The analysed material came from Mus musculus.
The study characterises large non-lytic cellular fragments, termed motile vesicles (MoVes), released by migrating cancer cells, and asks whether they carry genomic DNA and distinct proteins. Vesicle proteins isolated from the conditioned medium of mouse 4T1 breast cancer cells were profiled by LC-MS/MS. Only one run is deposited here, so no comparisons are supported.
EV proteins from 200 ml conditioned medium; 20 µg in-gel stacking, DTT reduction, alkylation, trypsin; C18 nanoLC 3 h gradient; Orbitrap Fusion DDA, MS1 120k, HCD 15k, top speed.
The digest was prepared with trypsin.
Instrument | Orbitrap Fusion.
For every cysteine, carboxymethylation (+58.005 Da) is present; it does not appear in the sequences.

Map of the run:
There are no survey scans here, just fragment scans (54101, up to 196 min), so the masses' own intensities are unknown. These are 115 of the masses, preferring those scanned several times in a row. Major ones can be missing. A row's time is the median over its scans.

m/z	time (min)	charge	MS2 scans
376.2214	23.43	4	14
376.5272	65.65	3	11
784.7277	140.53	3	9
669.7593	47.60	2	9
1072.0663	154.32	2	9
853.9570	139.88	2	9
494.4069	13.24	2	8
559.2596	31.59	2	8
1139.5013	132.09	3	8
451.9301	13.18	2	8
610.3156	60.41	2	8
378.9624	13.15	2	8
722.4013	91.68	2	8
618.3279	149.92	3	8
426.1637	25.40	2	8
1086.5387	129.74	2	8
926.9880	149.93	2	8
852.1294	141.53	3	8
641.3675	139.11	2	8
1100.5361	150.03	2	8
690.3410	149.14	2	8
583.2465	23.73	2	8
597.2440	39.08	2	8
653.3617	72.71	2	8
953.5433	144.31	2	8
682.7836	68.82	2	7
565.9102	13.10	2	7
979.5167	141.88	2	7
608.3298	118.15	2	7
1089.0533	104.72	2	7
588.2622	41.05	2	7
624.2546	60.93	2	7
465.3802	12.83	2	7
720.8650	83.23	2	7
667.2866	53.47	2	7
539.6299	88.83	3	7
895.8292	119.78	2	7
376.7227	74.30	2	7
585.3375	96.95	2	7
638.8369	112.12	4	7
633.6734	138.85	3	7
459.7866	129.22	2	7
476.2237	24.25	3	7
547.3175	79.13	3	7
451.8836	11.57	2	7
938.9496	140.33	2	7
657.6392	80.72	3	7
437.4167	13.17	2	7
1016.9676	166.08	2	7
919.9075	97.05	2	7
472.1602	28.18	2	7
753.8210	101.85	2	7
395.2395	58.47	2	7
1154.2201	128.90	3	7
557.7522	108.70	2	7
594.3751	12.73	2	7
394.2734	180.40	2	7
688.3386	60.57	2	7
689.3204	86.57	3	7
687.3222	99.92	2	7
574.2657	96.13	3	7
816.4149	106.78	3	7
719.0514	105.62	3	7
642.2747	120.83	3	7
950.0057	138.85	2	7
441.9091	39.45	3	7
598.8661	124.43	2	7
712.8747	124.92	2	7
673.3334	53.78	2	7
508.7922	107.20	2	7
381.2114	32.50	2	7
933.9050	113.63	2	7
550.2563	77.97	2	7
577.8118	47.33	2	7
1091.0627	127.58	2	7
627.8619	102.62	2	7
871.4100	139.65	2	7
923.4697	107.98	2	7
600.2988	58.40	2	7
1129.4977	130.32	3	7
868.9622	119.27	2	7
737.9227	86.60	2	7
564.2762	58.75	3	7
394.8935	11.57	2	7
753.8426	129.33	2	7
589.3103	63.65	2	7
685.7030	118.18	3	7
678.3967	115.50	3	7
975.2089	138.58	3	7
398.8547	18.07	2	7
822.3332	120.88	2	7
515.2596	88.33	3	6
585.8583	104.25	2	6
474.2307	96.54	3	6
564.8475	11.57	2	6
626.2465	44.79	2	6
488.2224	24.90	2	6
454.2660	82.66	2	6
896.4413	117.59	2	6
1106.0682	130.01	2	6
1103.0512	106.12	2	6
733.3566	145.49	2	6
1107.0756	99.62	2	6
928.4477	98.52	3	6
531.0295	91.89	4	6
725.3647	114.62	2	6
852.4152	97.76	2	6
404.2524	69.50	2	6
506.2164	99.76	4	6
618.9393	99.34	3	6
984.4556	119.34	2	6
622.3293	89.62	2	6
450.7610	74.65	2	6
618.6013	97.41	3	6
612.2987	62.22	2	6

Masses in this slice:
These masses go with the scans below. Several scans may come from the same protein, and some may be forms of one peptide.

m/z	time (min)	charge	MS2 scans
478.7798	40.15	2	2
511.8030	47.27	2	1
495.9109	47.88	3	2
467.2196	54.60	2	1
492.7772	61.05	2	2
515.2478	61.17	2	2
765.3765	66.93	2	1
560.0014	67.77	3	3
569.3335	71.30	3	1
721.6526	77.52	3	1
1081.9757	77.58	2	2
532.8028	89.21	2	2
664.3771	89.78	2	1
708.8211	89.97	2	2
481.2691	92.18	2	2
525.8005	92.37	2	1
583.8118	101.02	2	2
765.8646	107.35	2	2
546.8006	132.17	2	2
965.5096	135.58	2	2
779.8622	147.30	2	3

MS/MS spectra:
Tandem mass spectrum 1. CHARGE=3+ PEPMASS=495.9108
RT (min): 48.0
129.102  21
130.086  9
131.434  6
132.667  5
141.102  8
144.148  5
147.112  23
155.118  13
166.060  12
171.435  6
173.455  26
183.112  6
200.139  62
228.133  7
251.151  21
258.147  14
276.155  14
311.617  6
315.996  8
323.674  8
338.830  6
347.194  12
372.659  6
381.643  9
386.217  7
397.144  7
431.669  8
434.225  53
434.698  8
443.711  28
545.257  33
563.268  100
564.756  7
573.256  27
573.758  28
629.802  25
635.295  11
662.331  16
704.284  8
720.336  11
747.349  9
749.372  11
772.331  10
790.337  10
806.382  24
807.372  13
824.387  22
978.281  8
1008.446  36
Plausible peptides:
1) NIIHGSDSVESAEK	99%
From: Nucleoside diphosphate kinase (Nme1nme2, E9PZF0)
Ion assignments:
- y(1), 147.112
- y(2), 276.155
- y(3), 347.194
- y(4), 434.225
- y(5), 563.268
- y(6), 662.331
- y(7), 749.372
- y(10), 1008.446
- y(11)(2+), 573.256
- y(12)(2+), 629.802
- b(2), 228.133
- b(8), 824.387
- y(1)-H2O, 129.102
- y(1)-NH3, 130.086
- y(2)-H2O, 258.147
- y(5)-H2O, 545.257
- b(7)-NH3, 720.336
- b(8)-H2O, 806.382
- b(8)-NH3, 807.372
- a(2), 200.139
- internal IH, 251.151
- internal HGSD, 397.144
- y(11)(2+) 13C, 573.758

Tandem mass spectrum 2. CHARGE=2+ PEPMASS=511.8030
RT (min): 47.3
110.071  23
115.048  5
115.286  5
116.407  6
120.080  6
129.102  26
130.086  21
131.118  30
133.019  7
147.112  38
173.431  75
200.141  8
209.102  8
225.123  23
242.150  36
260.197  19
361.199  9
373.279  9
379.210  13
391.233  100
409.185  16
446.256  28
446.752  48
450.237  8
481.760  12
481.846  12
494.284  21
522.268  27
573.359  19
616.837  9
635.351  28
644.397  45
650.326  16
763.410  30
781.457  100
Plausible peptides:
1) LQHAAELIK	99%
From: Programmed cell death 6-interacting protein (Pdcd6ip, Q9WU78)
Ion assignments:
- y(1), 147.112
- y(2), 260.197
- y(3), 373.279
- y(5), 573.359
- y(6), 644.397
- y(7), 781.457
- y(7)(2+), 391.233
- b(2), 242.150
- b(3), 379.210
- b(6), 650.326
- b(7), 763.410
- y(1)-H2O, 129.102
- y(1)-NH3, 130.086
- y(8)-H2O(2+), 446.256
- y(8)-NH3(2+), 446.752
- b(2)-NH3, 225.123
- b(3)-H2O, 361.199
- internal HA, 209.102
- internal HAAE, 409.185
- imm H, 110.071

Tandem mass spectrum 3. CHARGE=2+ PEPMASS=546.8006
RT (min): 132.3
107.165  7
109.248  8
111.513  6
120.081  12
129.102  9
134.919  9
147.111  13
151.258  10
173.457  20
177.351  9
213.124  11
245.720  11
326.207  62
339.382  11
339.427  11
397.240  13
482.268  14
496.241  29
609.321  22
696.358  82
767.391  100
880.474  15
Plausible peptides:
1) (fo)-LALASLGYEK	90%
From: Programmed cell death 6-interacting protein (Pdcd6ip, Q9WU78)
Ion assignments:
- y(1), 147.111
- y(4), 496.241
- y(5), 609.321
- y(6), 696.358
- y(7), 767.391
- y(8), 880.474
- b(2), 213.124
- b(3), 326.207
- b(4), 397.240
- y(1)-H2O, 129.102

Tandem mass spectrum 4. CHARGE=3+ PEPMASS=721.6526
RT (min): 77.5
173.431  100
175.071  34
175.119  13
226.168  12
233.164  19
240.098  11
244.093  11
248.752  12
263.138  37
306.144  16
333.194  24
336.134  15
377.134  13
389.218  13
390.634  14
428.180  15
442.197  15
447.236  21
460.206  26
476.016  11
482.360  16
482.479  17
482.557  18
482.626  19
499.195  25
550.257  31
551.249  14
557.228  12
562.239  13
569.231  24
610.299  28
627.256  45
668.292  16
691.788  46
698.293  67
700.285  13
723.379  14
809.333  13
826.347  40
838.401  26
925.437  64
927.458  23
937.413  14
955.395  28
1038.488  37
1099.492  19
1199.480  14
Plausible peptides:
1) FIQQTYPSGGEEQAQYCR	99%
From: Programmed cell death 6-interacting protein (Pdcd6ip, Q9WU78)
Ion assignments:
- y(1), 175.119
- y(2), 336.134
- y(3), 499.195
- y(4), 627.256
- y(5), 698.293
- y(6), 826.347
- y(7), 955.395
- y(12)(2+), 691.788
- b(3), 389.218
- y(6)-NH3, 809.333
- a(2), 233.164
- internal GGE, 244.093
- internal PSGGE, 428.180

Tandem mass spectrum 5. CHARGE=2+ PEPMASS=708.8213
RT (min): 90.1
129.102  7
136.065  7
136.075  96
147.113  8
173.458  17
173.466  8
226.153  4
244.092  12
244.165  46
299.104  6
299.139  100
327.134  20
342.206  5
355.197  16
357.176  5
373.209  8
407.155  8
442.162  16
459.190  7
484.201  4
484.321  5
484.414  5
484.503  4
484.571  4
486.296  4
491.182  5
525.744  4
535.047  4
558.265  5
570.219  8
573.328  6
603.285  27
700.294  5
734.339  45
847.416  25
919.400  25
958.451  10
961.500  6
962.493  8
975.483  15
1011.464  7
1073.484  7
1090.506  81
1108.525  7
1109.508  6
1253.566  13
Plausible peptides:
1) YYDQICSIEPK	99%
From: Programmed cell death 6-interacting protein (Pdcd6ip, Q9WU78)
Ion assignments:
- y(1), 147.113
- y(2), 244.165
- y(3), 373.209
- y(4), 486.296
- y(5), 573.328
- y(6), 734.339
- y(7), 847.416
- y(8), 975.483
- y(9), 1090.506
- y(10), 1253.566
- b(2), 327.134
- b(3), 442.162
- b(4), 570.219
- y(1)-H2O, 129.102
- y(2)-H2O, 226.153
- y(3)-H2O, 355.197
- y(8)-NH3, 958.451
- y(9)-NH3, 1073.484
- a(2), 299.139
- internal DQ, 244.092
- internal DQI, 357.176
- internal YDQ, 407.155
- internal CSIE, 491.182
- imm Y, 136.075

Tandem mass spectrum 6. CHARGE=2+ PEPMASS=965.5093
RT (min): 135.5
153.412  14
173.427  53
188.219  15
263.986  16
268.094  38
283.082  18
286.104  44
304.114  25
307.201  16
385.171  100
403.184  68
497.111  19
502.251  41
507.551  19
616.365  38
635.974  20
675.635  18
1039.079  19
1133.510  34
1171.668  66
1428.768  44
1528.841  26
Plausible peptides:
1) (fo)-STSVVEQGGIQTVDQLIK	25%
2) STS(fo)VVEQGGIQTVDQLIK	5%
3) S(fo)TSVVEQGGIQTVDQLIK	5%
Too few site-determining ions to place the modification firmly.
From: Programmed cell death 6-interacting protein (Pdcd6ip, Q9WU78), if the peptide is right
Ion assignments (first sequence):
- y(5), 616.365
- y(11), 1171.668
- y(13), 1428.768
- b(3), 304.114
- b(4), 403.184
- b(5), 502.251
- b(3)-H2O, 286.104
- b(4)-H2O, 385.171

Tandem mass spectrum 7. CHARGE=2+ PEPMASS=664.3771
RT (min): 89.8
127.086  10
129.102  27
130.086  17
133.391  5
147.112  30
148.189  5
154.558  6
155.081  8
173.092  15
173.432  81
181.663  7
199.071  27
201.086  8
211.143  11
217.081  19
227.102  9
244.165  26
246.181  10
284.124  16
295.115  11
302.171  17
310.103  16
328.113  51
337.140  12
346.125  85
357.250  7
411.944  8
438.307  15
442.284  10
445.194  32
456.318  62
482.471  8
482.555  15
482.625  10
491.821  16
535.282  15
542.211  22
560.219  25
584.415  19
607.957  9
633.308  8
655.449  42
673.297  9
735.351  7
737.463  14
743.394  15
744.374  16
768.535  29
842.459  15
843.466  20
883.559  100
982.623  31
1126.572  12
Plausible peptides:
1) (fo)-TSEVDLAKPLVK	80%
2) TS(fo)EVDLAKPLVK	5%
Too few site-determining ions to place the modification firmly.
From: Programmed cell death 6-interacting protein (Pdcd6ip, Q9WU78)
Ion assignments (first sequence):
- y(1), 147.112
- y(2), 246.181
- y(4), 456.318
- y(5), 584.415
- y(6), 655.449
- y(7), 768.535
- y(8), 883.559
- y(8)(2+), 442.284
- y(9), 982.623
- y(9)(2+), 491.821
- b(2), 217.081
- b(3), 346.125
- b(4), 445.194
- b(5), 560.219
- b(6), 673.297
- y(1)-H2O, 129.102
- y(1)-NH3, 130.086
- y(4)-H2O, 438.307
- b(2)-H2O, 199.071
- b(3)-H2O, 328.113
- b(5)-H2O, 542.211
- internal PL, 211.143

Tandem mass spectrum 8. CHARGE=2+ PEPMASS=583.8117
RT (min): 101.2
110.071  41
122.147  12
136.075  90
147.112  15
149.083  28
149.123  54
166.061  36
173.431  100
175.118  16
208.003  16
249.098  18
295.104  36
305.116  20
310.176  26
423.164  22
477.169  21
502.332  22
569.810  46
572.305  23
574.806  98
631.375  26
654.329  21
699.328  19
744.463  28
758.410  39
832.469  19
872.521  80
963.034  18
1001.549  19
Plausible peptides:
1) (fo)-HEGALETLLR	85%
From: Programmed cell death 6-interacting protein (Pdcd6ip, Q9WU78)
Ion assignments:
- y(1), 175.118
- y(4), 502.332
- y(5), 631.375
- y(6), 744.463
- y(8), 872.521
- y(9), 1001.549
- b(1), 166.061
- b(2), 295.104
- b(4), 423.164
- precursor-H2O(2+), 574.806
- imm H, 110.071

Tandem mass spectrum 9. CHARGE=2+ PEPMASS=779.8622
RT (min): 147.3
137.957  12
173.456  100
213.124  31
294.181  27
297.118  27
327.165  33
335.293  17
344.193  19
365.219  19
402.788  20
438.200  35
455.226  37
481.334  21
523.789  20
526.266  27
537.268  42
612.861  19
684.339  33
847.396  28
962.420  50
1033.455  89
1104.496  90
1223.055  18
Plausible peptides:
1) (fo)-LANQAADYFGDAFK	90%
From: Programmed cell death 6-interacting protein (Pdcd6ip, Q9WU78)
Ion assignments:
- y(2), 294.181
- y(3), 365.219
- y(5), 537.268
- y(6), 684.339
- y(7), 847.396
- y(8), 962.420
- y(9), 1033.455
- y(10), 1104.496
- b(2), 213.124
- b(3), 327.165
- b(4), 455.226
- b(5), 526.266
- b(4)-NH3, 438.200

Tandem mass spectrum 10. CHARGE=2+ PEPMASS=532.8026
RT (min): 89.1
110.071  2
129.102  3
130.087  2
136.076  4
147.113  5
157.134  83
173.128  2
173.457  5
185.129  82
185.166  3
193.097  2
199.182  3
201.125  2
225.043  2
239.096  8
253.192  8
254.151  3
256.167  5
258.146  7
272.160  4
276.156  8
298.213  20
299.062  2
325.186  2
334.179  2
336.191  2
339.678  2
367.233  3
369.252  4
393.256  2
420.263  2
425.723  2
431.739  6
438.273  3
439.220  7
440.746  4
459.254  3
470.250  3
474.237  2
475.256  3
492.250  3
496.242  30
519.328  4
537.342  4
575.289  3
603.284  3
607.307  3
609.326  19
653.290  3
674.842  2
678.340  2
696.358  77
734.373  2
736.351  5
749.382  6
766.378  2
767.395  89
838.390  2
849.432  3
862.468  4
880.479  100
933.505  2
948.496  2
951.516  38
Compared with scan 3, this peptide measures about 28.00 Da lighter. Shared peaks include scan 3's y(1), y(4), y(5), y(6), y(7) and y(8). Moved by the same mass: that scan's b(2) to 185.129, b(3) to 298.213, b(4) to 369.252.
Plausible peptides:
1) LALASLGYEK	99%
From: Programmed cell death 6-interacting protein (Pdcd6ip, Q9WU78)
Ion assignments:
- y(1), 147.113
- y(2), 276.156
- y(3), 439.220
- y(4), 496.242
- y(5), 609.326
- y(6), 696.358
- y(7), 767.395
- y(8), 880.479
- y(8)(2+), 440.746
- y(9), 951.516
- b(2), 185.129
- b(3), 298.213
- b(4), 369.252
- y(1)-H2O, 129.102
- y(1)-NH3, 130.087
- y(2)-H2O, 258.146
- y(6)-H2O(2+), 339.678
- y(7)-H2O, 749.382
- y(8)-H2O, 862.468
- y(8)-H2O(2+), 431.739
- y(9)-H2O, 933.505
- b(5)-H2O, 438.273
- a(2), 157.134
- internal SL-CO, 173.128
- internal SL, 201.125
- internal LAS-H2O, 254.151
- internal ALA, 256.167
- internal LAS, 272.160
- internal LGY, 334.179
- imm Y, 136.076

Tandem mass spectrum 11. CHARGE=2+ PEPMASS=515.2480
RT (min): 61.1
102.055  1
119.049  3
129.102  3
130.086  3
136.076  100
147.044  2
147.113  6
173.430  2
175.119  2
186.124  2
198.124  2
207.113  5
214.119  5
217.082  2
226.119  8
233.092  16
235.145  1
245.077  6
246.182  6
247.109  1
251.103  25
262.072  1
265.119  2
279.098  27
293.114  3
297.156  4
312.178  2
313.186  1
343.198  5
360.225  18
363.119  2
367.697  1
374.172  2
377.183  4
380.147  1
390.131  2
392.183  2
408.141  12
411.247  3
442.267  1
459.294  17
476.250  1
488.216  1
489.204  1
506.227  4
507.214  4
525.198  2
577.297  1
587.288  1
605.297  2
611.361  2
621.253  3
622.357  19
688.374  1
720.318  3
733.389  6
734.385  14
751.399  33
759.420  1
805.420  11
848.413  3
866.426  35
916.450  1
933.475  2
Plausible peptides:
1) YDEYVNVK	99%
From: Programmed cell death 6-interacting protein (Pdcd6ip, Q9WU78)
Ion assignments:
- y(1), 147.113
- y(2), 246.182
- y(3), 360.225
- y(4), 459.294
- y(5), 622.357
- y(6), 751.399
- y(7), 866.426
- b(2), 279.098
- b(3), 408.141
- y(1)-H2O, 129.102
- y(1)-NH3, 130.086
- y(3)-NH3, 343.198
- y(4)-NH3, 442.267
- y(6)-H2O, 733.389
- y(7)-H2O, 848.413
- b(3)-H2O, 390.131
- a(2), 251.103
- a(3), 380.147
- internal VN-CO, 186.124
- internal VN, 214.119
- internal DE-CO, 217.082
- internal DE, 245.077
- internal EY-CO, 265.119
- internal EY, 293.114
- internal VNV, 313.186
- internal EYV-H2O, 374.172
- internal YVN, 377.183
- internal EYV, 392.183
- internal YVNV, 476.250
- internal EYVN, 506.227
- imm E, 102.055
- imm Y, 136.076

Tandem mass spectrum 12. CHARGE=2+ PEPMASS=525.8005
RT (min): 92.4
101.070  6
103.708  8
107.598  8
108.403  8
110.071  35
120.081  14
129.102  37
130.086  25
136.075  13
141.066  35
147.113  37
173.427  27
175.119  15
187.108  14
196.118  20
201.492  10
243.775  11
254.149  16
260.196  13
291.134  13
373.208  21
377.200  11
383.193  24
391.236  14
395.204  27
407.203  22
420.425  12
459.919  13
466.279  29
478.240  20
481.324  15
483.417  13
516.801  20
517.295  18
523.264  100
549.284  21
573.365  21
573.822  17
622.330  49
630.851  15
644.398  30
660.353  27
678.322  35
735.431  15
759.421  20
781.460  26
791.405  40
Compared with scan 2, the neutral mass is about 28.00 Da heavier. Recurring here: scan 2's y(1), y(2), y(5), y(6), y(7) and y(7)(2+). Moved by the same mass: scan 2's b(3) to 407.203, b(6) to 678.322, b(7) to 791.405.
Plausible peptides:
1) (fo)-LQHAAELIK	90%
From: Programmed cell death 6-interacting protein (Pdcd6ip, Q9WU78)
Ion assignments:
- y(1), 147.113
- y(2), 260.196
- y(5), 573.365
- y(6), 644.398
- y(7), 781.460
- y(7)(2+), 391.236
- b(3), 407.203
- b(4), 478.240
- b(5), 549.284
- b(6), 678.322
- b(7), 791.405
- y(1)-H2O, 129.102
- y(1)-NH3, 130.086
- precursor-H2O(2+), 516.801
- precursor-NH3(2+), 517.295
- imm Q, 101.070
- imm H, 110.071

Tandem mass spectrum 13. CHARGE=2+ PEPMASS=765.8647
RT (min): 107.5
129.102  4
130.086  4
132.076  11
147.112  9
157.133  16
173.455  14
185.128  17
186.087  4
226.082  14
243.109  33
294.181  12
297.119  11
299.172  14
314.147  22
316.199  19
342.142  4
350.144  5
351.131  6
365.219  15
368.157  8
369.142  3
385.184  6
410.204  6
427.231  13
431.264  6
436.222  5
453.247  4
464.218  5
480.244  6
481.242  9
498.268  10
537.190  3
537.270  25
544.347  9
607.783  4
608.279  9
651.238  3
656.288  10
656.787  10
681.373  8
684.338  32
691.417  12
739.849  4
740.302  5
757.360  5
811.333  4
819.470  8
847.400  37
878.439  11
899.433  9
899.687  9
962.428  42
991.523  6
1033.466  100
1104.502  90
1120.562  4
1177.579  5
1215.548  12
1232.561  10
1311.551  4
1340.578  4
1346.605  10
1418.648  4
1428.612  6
Relative to scan 9, this peptide measures about 28.00 Da lighter. Shared peaks include that scan's y(2), y(3), y(5), y(8), y(9) and y(10). Moved by the same mass: scan 9's b(2) to 185.128, b(3) to 299.172, b(4) to 427.231, b(5) to 498.268.
Plausible peptides:
1) LANQAADYFGDAFK	99%
From: Programmed cell death 6-interacting protein (Pdcd6ip, Q9WU78)
Ion assignments:
- y(1), 147.112
- y(2), 294.181
- y(3), 365.219
- y(4), 480.244
- y(5), 537.270
- y(8), 962.428
- y(9), 1033.466
- y(10), 1104.502
- y(11), 1232.561
- y(12), 1346.605
- b(2), 185.128
- b(3), 299.172
- b(4), 427.231
- b(5), 498.268
- b(7), 684.338
- b(8), 847.400
- y(1)-H2O, 129.102
- y(1)-NH3, 130.086
- y(11)-H2O(2+), 607.783
- b(4)-NH3, 410.204
- b(5)-NH3, 481.242
- a(2), 157.133
- precursor-NH3(2+), 757.360
- internal AN, 186.087
- internal NQ, 243.109
- internal ANQ, 314.147
- internal ANQA, 385.184

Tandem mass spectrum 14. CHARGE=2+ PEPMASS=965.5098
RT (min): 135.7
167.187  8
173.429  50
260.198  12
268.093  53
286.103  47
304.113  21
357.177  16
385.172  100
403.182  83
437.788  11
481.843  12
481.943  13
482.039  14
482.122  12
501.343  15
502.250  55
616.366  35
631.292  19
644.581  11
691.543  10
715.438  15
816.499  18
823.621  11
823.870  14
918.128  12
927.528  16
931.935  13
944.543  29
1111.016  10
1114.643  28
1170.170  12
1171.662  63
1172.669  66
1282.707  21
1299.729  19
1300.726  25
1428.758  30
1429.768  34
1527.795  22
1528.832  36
Plausible peptides:
1) (fo)-STSVVEQGGIQTVDQLIK	70%
2) STS(fo)VVEQGGIQTVDQLIK	5%
3) S(fo)TSVVEQGGIQTVDQLIK	5%
Too few site-determining ions to place the modification firmly.
From: Programmed cell death 6-interacting protein (Pdcd6ip, Q9WU78)
Ion assignments (first sequence):
- y(2), 260.198
- y(4), 501.343
- y(5), 616.366
- y(6), 715.438
- y(7), 816.499
- y(8), 944.543
- y(10), 1114.643
- y(11), 1171.662
- y(12), 1299.729
- y(13), 1428.758
- b(3), 304.113
- b(4), 403.182
- b(5), 502.250
- b(6), 631.292
- y(8)-NH3, 927.528
- y(12)-NH3, 1282.707
- b(3)-H2O, 286.103
- b(4)-H2O, 385.172
- internal VEQ, 357.177
- y(11) 13C, 1172.669
- y(12) 13C, 1300.726
- y(13) 13C, 1429.768

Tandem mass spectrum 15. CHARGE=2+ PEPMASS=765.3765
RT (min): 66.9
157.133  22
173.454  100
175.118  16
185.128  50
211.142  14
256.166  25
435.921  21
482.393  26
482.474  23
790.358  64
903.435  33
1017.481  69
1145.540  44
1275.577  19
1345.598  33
Plausible peptides:
1) IAAEQNLDNDEGLK	90%
From: Programmed cell death 6-interacting protein (Pdcd6ip, Q9WU78)
Ion assignments:
- y(7), 790.358
- y(8), 903.435
- y(9), 1017.481
- y(10), 1145.540
- y(12), 1345.598
- b(2), 185.128
- b(3), 256.166
- a(2), 157.133

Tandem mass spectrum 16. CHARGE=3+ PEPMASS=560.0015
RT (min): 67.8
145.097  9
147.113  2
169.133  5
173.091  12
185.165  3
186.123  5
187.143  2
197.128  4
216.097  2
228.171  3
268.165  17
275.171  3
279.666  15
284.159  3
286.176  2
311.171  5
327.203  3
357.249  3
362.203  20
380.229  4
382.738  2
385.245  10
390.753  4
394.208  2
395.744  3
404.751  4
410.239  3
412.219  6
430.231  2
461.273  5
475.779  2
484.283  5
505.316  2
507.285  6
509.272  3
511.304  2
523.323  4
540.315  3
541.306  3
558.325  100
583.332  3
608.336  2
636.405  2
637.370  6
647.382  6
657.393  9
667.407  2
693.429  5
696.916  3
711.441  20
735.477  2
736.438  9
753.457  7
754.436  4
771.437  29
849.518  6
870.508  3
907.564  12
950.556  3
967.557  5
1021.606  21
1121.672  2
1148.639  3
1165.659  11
Plausible peptides:
1) ATLVKPTPVNVPVSQK	99%
From: Programmed cell death 6-interacting protein (Pdcd6ip, Q9WU78)
Ion assignments:
- y(1), 147.113
- y(2), 275.171
- y(3), 362.203
- y(4), 461.273
- y(5), 558.325
- y(5)(2+), 279.666
- y(6), 657.393
- y(7), 771.437
- y(8), 870.508
- y(9), 967.557
- y(9)(2+), 484.283
- y(11), 1165.659
- y(11)(2+), 583.332
- y(12)(2+), 647.382
- y(13)(2+), 696.916
- y(14)(2+), 753.457
- b(2), 173.091
- b(3), 286.176
- b(4), 385.245
- b(7), 711.441
- b(8)(2+), 404.751
- b(9), 907.564
- b(10), 1021.606
- b(10)(2+), 511.304
- y(5)-H2O, 540.315
- y(5)-NH3, 541.306
- y(11)-NH3, 1148.639
- b(3)-H2O, 268.165
- b(7)-H2O, 693.429
- b(8)-H2O(2+), 395.744
- a(2), 145.097
- a(4), 357.249
- internal PV-CO, 169.133
- internal PV, 197.128
- internal SQ, 216.097
- internal VK, 228.171
- internal PVS, 284.159
- internal PVN, 311.171
- internal KPT, 327.203
- internal PVNV, 410.239
- internal TPVN, 412.219
- internal PTPVN, 509.272

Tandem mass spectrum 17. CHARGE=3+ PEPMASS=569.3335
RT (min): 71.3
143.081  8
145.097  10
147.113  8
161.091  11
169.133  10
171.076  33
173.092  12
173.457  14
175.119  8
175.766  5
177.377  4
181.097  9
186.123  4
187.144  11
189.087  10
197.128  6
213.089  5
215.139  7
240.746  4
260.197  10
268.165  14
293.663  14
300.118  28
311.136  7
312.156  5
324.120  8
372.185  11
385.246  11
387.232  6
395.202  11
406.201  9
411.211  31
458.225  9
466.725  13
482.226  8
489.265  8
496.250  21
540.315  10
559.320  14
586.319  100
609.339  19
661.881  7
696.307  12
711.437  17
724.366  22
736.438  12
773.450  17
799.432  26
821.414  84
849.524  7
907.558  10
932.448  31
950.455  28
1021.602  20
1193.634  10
Compared with scan 16, this peptide measures about 28.00 Da heavier. The peaks in common include that scan's b(2), b(4), b(7), b(9), b(10) and y(1). Shifted by that mass, divided by the ion's charge: scan 16's y(4) to 489.265, y(5) to 586.319, y(5)(2+) to 293.663, y(7) to 799.432.
Plausible peptides:
1) ATLVKPTPVNVPVS(fo)QK	85%
From: Programmed cell death 6-interacting protein (Pdcd6ip, Q9WU78)
Ion assignments:
- y(1), 147.113
- y(4), 489.265
- y(5), 586.319
- y(5)(2+), 293.663
- y(7), 799.432
- b(2), 173.092
- b(4), 385.246
- b(7), 711.437
- b(9), 907.558
- b(10), 1021.602
- y(3)-H2O, 372.185
- b(3)-H2O, 268.165
- a(2), 145.097
- internal PVS(fo), 312.156

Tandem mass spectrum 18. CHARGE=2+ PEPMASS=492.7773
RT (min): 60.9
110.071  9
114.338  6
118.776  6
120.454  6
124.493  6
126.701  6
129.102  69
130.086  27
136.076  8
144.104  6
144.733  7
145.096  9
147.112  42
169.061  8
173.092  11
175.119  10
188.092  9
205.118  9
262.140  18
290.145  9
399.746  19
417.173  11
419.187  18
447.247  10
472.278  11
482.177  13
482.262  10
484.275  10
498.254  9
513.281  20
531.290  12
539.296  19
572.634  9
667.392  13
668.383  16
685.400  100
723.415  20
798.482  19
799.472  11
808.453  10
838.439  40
Plausible peptides:
1) (fo)-SALGRPLDK	80%
2) S(fo)ALGRPLDK	10%
Too few site-determining ions to place the modification firmly.
From: Programmed cell death 6-interacting protein (Pdcd6ip, Q9WU78)
Ion assignments (first sequence):
- y(1), 147.112
- y(2), 262.140
- y(4), 472.278
- y(6), 685.400
- y(7), 798.482
- y(7)(2+), 399.746
- b(5), 513.281
- b(7), 723.415
- b(8), 838.439
- y(1)-H2O, 129.102
- y(1)-NH3, 130.086
- y(6)-H2O, 667.392
- y(6)-NH3, 668.383
- b(2)-H2O, 169.061

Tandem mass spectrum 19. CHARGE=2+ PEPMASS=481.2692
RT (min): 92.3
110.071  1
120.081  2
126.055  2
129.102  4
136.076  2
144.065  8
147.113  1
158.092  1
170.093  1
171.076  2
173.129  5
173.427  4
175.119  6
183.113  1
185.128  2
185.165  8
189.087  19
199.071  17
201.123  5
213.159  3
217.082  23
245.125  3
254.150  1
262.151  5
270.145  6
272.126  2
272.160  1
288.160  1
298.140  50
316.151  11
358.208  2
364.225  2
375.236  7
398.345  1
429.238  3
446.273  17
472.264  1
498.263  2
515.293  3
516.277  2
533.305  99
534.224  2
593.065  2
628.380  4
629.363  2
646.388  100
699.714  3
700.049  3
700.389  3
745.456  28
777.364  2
Plausible peptides:
1) DTVLSALSR	99%
From: Programmed cell death 6-interacting protein (Pdcd6ip, Q9WU78)
Ion assignments:
- y(1), 175.119
- y(2), 262.151
- y(3), 375.236
- y(4), 446.273
- y(5), 533.305
- y(6), 646.388
- y(7), 745.456
- b(2), 217.082
- b(3), 316.151
- b(4), 429.238
- b(7), 700.389
- y(1)-NH3, 158.092
- y(2)-NH3, 245.125
- y(3)-NH3, 358.208
- y(5)-H2O, 515.293
- y(5)-NH3, 516.277
- y(6)-H2O, 628.380
- y(6)-NH3, 629.363
- y(7)-H2O(2+), 364.225
- b(2)-H2O, 199.071
- b(3)-H2O, 298.140
- a(2), 189.087
- precursor-H2O(2+), 472.264
- internal TV-CO, 173.129
- internal TV-H2O, 183.113
- internal AL, 185.128
- internal VL-CO, 185.165
- internal TV, 201.123
- internal VL, 213.159
- internal LSA-H2O, 254.150
- internal LSA, 272.160

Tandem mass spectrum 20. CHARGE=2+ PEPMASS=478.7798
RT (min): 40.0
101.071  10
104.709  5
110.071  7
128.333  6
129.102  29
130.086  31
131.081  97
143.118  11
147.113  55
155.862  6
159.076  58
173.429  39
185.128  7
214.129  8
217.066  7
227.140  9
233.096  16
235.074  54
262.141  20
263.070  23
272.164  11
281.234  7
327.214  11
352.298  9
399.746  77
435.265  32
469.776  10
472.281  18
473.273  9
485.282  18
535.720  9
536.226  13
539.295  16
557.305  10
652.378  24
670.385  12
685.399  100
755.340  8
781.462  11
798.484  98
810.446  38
Plausible peptides:
1) SALGRPLDK	99%
From: Programmed cell death 6-interacting protein (Pdcd6ip, Q9WU78)
Ion assignments:
- y(1), 147.113
- y(2), 262.141
- y(4), 472.281
- y(6), 685.399
- y(7), 798.484
- y(7)(2+), 399.746
- y(8)(2+), 435.265
- b(2), 159.076
- b(3), 272.164
- b(5), 485.282
- b(8), 810.446
- y(1)-H2O, 129.102
- y(1)-NH3, 130.086
- y(7)-NH3, 781.462
- a(2), 131.081
- precursor-H2O(2+), 469.776
- internal AL, 185.128
- internal GR, 214.129
- internal LGR, 327.214

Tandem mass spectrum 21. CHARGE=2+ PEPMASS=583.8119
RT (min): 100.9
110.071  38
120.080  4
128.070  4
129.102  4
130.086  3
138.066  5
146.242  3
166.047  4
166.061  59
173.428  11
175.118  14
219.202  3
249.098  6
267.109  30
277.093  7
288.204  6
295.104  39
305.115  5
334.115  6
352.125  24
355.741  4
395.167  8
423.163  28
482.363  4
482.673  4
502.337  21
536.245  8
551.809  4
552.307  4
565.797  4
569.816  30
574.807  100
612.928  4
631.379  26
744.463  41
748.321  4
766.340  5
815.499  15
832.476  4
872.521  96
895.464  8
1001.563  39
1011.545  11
Same precursor as scan 8 and at about the same time. Shared peaks include that scan's b(2), b(4), y(1), y(4), y(5), y(6), y(8) and y(9).
Plausible peptides:
1) (fo)-HEGALETLLR	90%
From: Programmed cell death 6-interacting protein (Pdcd6ip, Q9WU78)
Ion assignments:
- y(1), 175.118
- y(2), 288.204
- y(4), 502.337
- y(5), 631.379
- y(6), 744.463
- y(7), 815.499
- y(8), 872.521
- y(9), 1001.563
- b(1), 166.061
- b(2), 295.104
- b(3), 352.125
- b(4), 423.163
- b(5), 536.245
- b(7), 766.340
- b(2)-H2O, 277.093
- b(3)-H2O, 334.115
- b(7)-H2O, 748.321
- a(1), 138.066
- a(2), 267.109
- a(4), 395.167
- precursor-H2O(2+), 574.807
- imm H, 110.071

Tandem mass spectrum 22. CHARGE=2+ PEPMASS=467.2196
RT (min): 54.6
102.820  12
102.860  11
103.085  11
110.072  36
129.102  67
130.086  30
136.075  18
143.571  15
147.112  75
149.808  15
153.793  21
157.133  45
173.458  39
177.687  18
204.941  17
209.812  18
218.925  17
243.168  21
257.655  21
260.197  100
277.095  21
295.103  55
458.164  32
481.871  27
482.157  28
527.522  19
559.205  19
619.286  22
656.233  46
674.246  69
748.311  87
Plausible peptides:
1) (fo)-EHYTDLK	80%
From: Nucleoside diphosphate kinase (Nme1nme2, E9PZF0), if the peptide is right
Ion assignments:
- y(1), 147.112
- y(2), 260.197
- b(2), 295.103
- b(3), 458.164
- b(4), 559.205
- b(5), 674.246
- y(1)-H2O, 129.102
- y(1)-NH3, 130.086
- y(2)-NH3, 243.168
- b(2)-H2O, 277.095
- b(5)-H2O, 656.233
- imm H, 110.072
- imm Y, 136.075

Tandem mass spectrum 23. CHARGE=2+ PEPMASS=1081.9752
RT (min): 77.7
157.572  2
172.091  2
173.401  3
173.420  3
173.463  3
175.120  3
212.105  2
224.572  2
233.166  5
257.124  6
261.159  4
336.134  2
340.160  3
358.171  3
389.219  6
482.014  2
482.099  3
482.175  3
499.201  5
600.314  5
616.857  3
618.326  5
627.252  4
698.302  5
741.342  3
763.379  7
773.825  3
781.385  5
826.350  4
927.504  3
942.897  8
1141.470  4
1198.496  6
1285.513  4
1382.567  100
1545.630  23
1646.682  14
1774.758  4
Same neutral mass as scan 4, at another charge and at about the same time. Shared peaks include scan 4's b(3), y(1), y(2), y(3), y(4), y(5) and y(6).
Plausible peptides:
1) FIQQTYPSGGEEQAQYCR	99%
From: Programmed cell death 6-interacting protein (Pdcd6ip, Q9WU78)
Ion assignments:
- y(1), 175.120
- y(2), 336.134
- y(3), 499.201
- y(4), 627.252
- y(5), 698.302
- y(6), 826.350
- y(9), 1141.470
- y(10), 1198.496
- y(11), 1285.513
- y(12), 1382.567
- y(13), 1545.630
- y(14), 1646.682
- y(15), 1774.758
- b(2), 261.159
- b(3), 389.219
- b(5), 618.326
- b(6), 781.385
- y(3)-NH3, 482.175
- y(16)-H2O(2+), 942.897
- b(5)-H2O, 600.314
- b(6)-H2O, 763.379
- a(2), 233.166
- internal QQ, 257.124
- internal QQT-H2O, 340.160
- internal QQT, 358.171

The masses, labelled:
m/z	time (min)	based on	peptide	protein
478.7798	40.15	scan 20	SALGRPLDK	Pdcd6ip
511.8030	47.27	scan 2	LQHAAELIK	Pdcd6ip
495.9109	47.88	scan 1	NIIHGSDSVESAEK	Nme1nme2
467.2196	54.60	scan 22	(fo)-EHYTDLK (uncertain)	Nme1nme2, if the peptide is right
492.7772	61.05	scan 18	(fo)-SALGRPLDK (site uncertain)	Pdcd6ip
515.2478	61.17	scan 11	YDEYVNVK	Pdcd6ip
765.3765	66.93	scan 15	IAAEQNLDNDEGLK	Pdcd6ip
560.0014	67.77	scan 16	ATLVKPTPVNVPVSQK	Pdcd6ip
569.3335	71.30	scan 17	ATLVKPTPVNVPVS(fo)QK	Pdcd6ip
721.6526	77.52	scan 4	FIQQTYPSGGEEQAQYCR	Pdcd6ip
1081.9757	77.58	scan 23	FIQQTYPSGGEEQAQYCR	Pdcd6ip
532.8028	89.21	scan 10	LALASLGYEK	Pdcd6ip
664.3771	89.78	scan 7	(fo)-TSEVDLAKPLVK (site uncertain)	Pdcd6ip
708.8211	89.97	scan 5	YYDQICSIEPK	Pdcd6ip
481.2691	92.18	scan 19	DTVLSALSR	Pdcd6ip
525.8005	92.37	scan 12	(fo)-LQHAAELIK	Pdcd6ip
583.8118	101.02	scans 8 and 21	(fo)-HEGALETLLR	Pdcd6ip
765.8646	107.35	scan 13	LANQAADYFGDAFK	Pdcd6ip
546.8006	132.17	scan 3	(fo)-LALASLGYEK	Pdcd6ip
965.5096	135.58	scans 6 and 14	(fo)-STSVVEQGGIQTVDQLIK (site uncertain)	Pdcd6ip
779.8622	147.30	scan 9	(fo)-LANQAADYFGDAFK	Pdcd6ip

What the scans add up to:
- Scans 2, 3, 4, 5, 7, 8, 9, 10, 11, 12, 13, 14, 15, 16, 17, 18, 19, 20, 21 and 23: 13 peptides of Programmed cell death 6-interacting protein (Pdcd6ip, Q9WU78). These scans cover residues 12-41, 52-81, 111-120, 134-147, 165-173, 216-229, 277-285, 291-298, 335-350 and 421-438 of its 869 residues. Scan 6 may belong here too.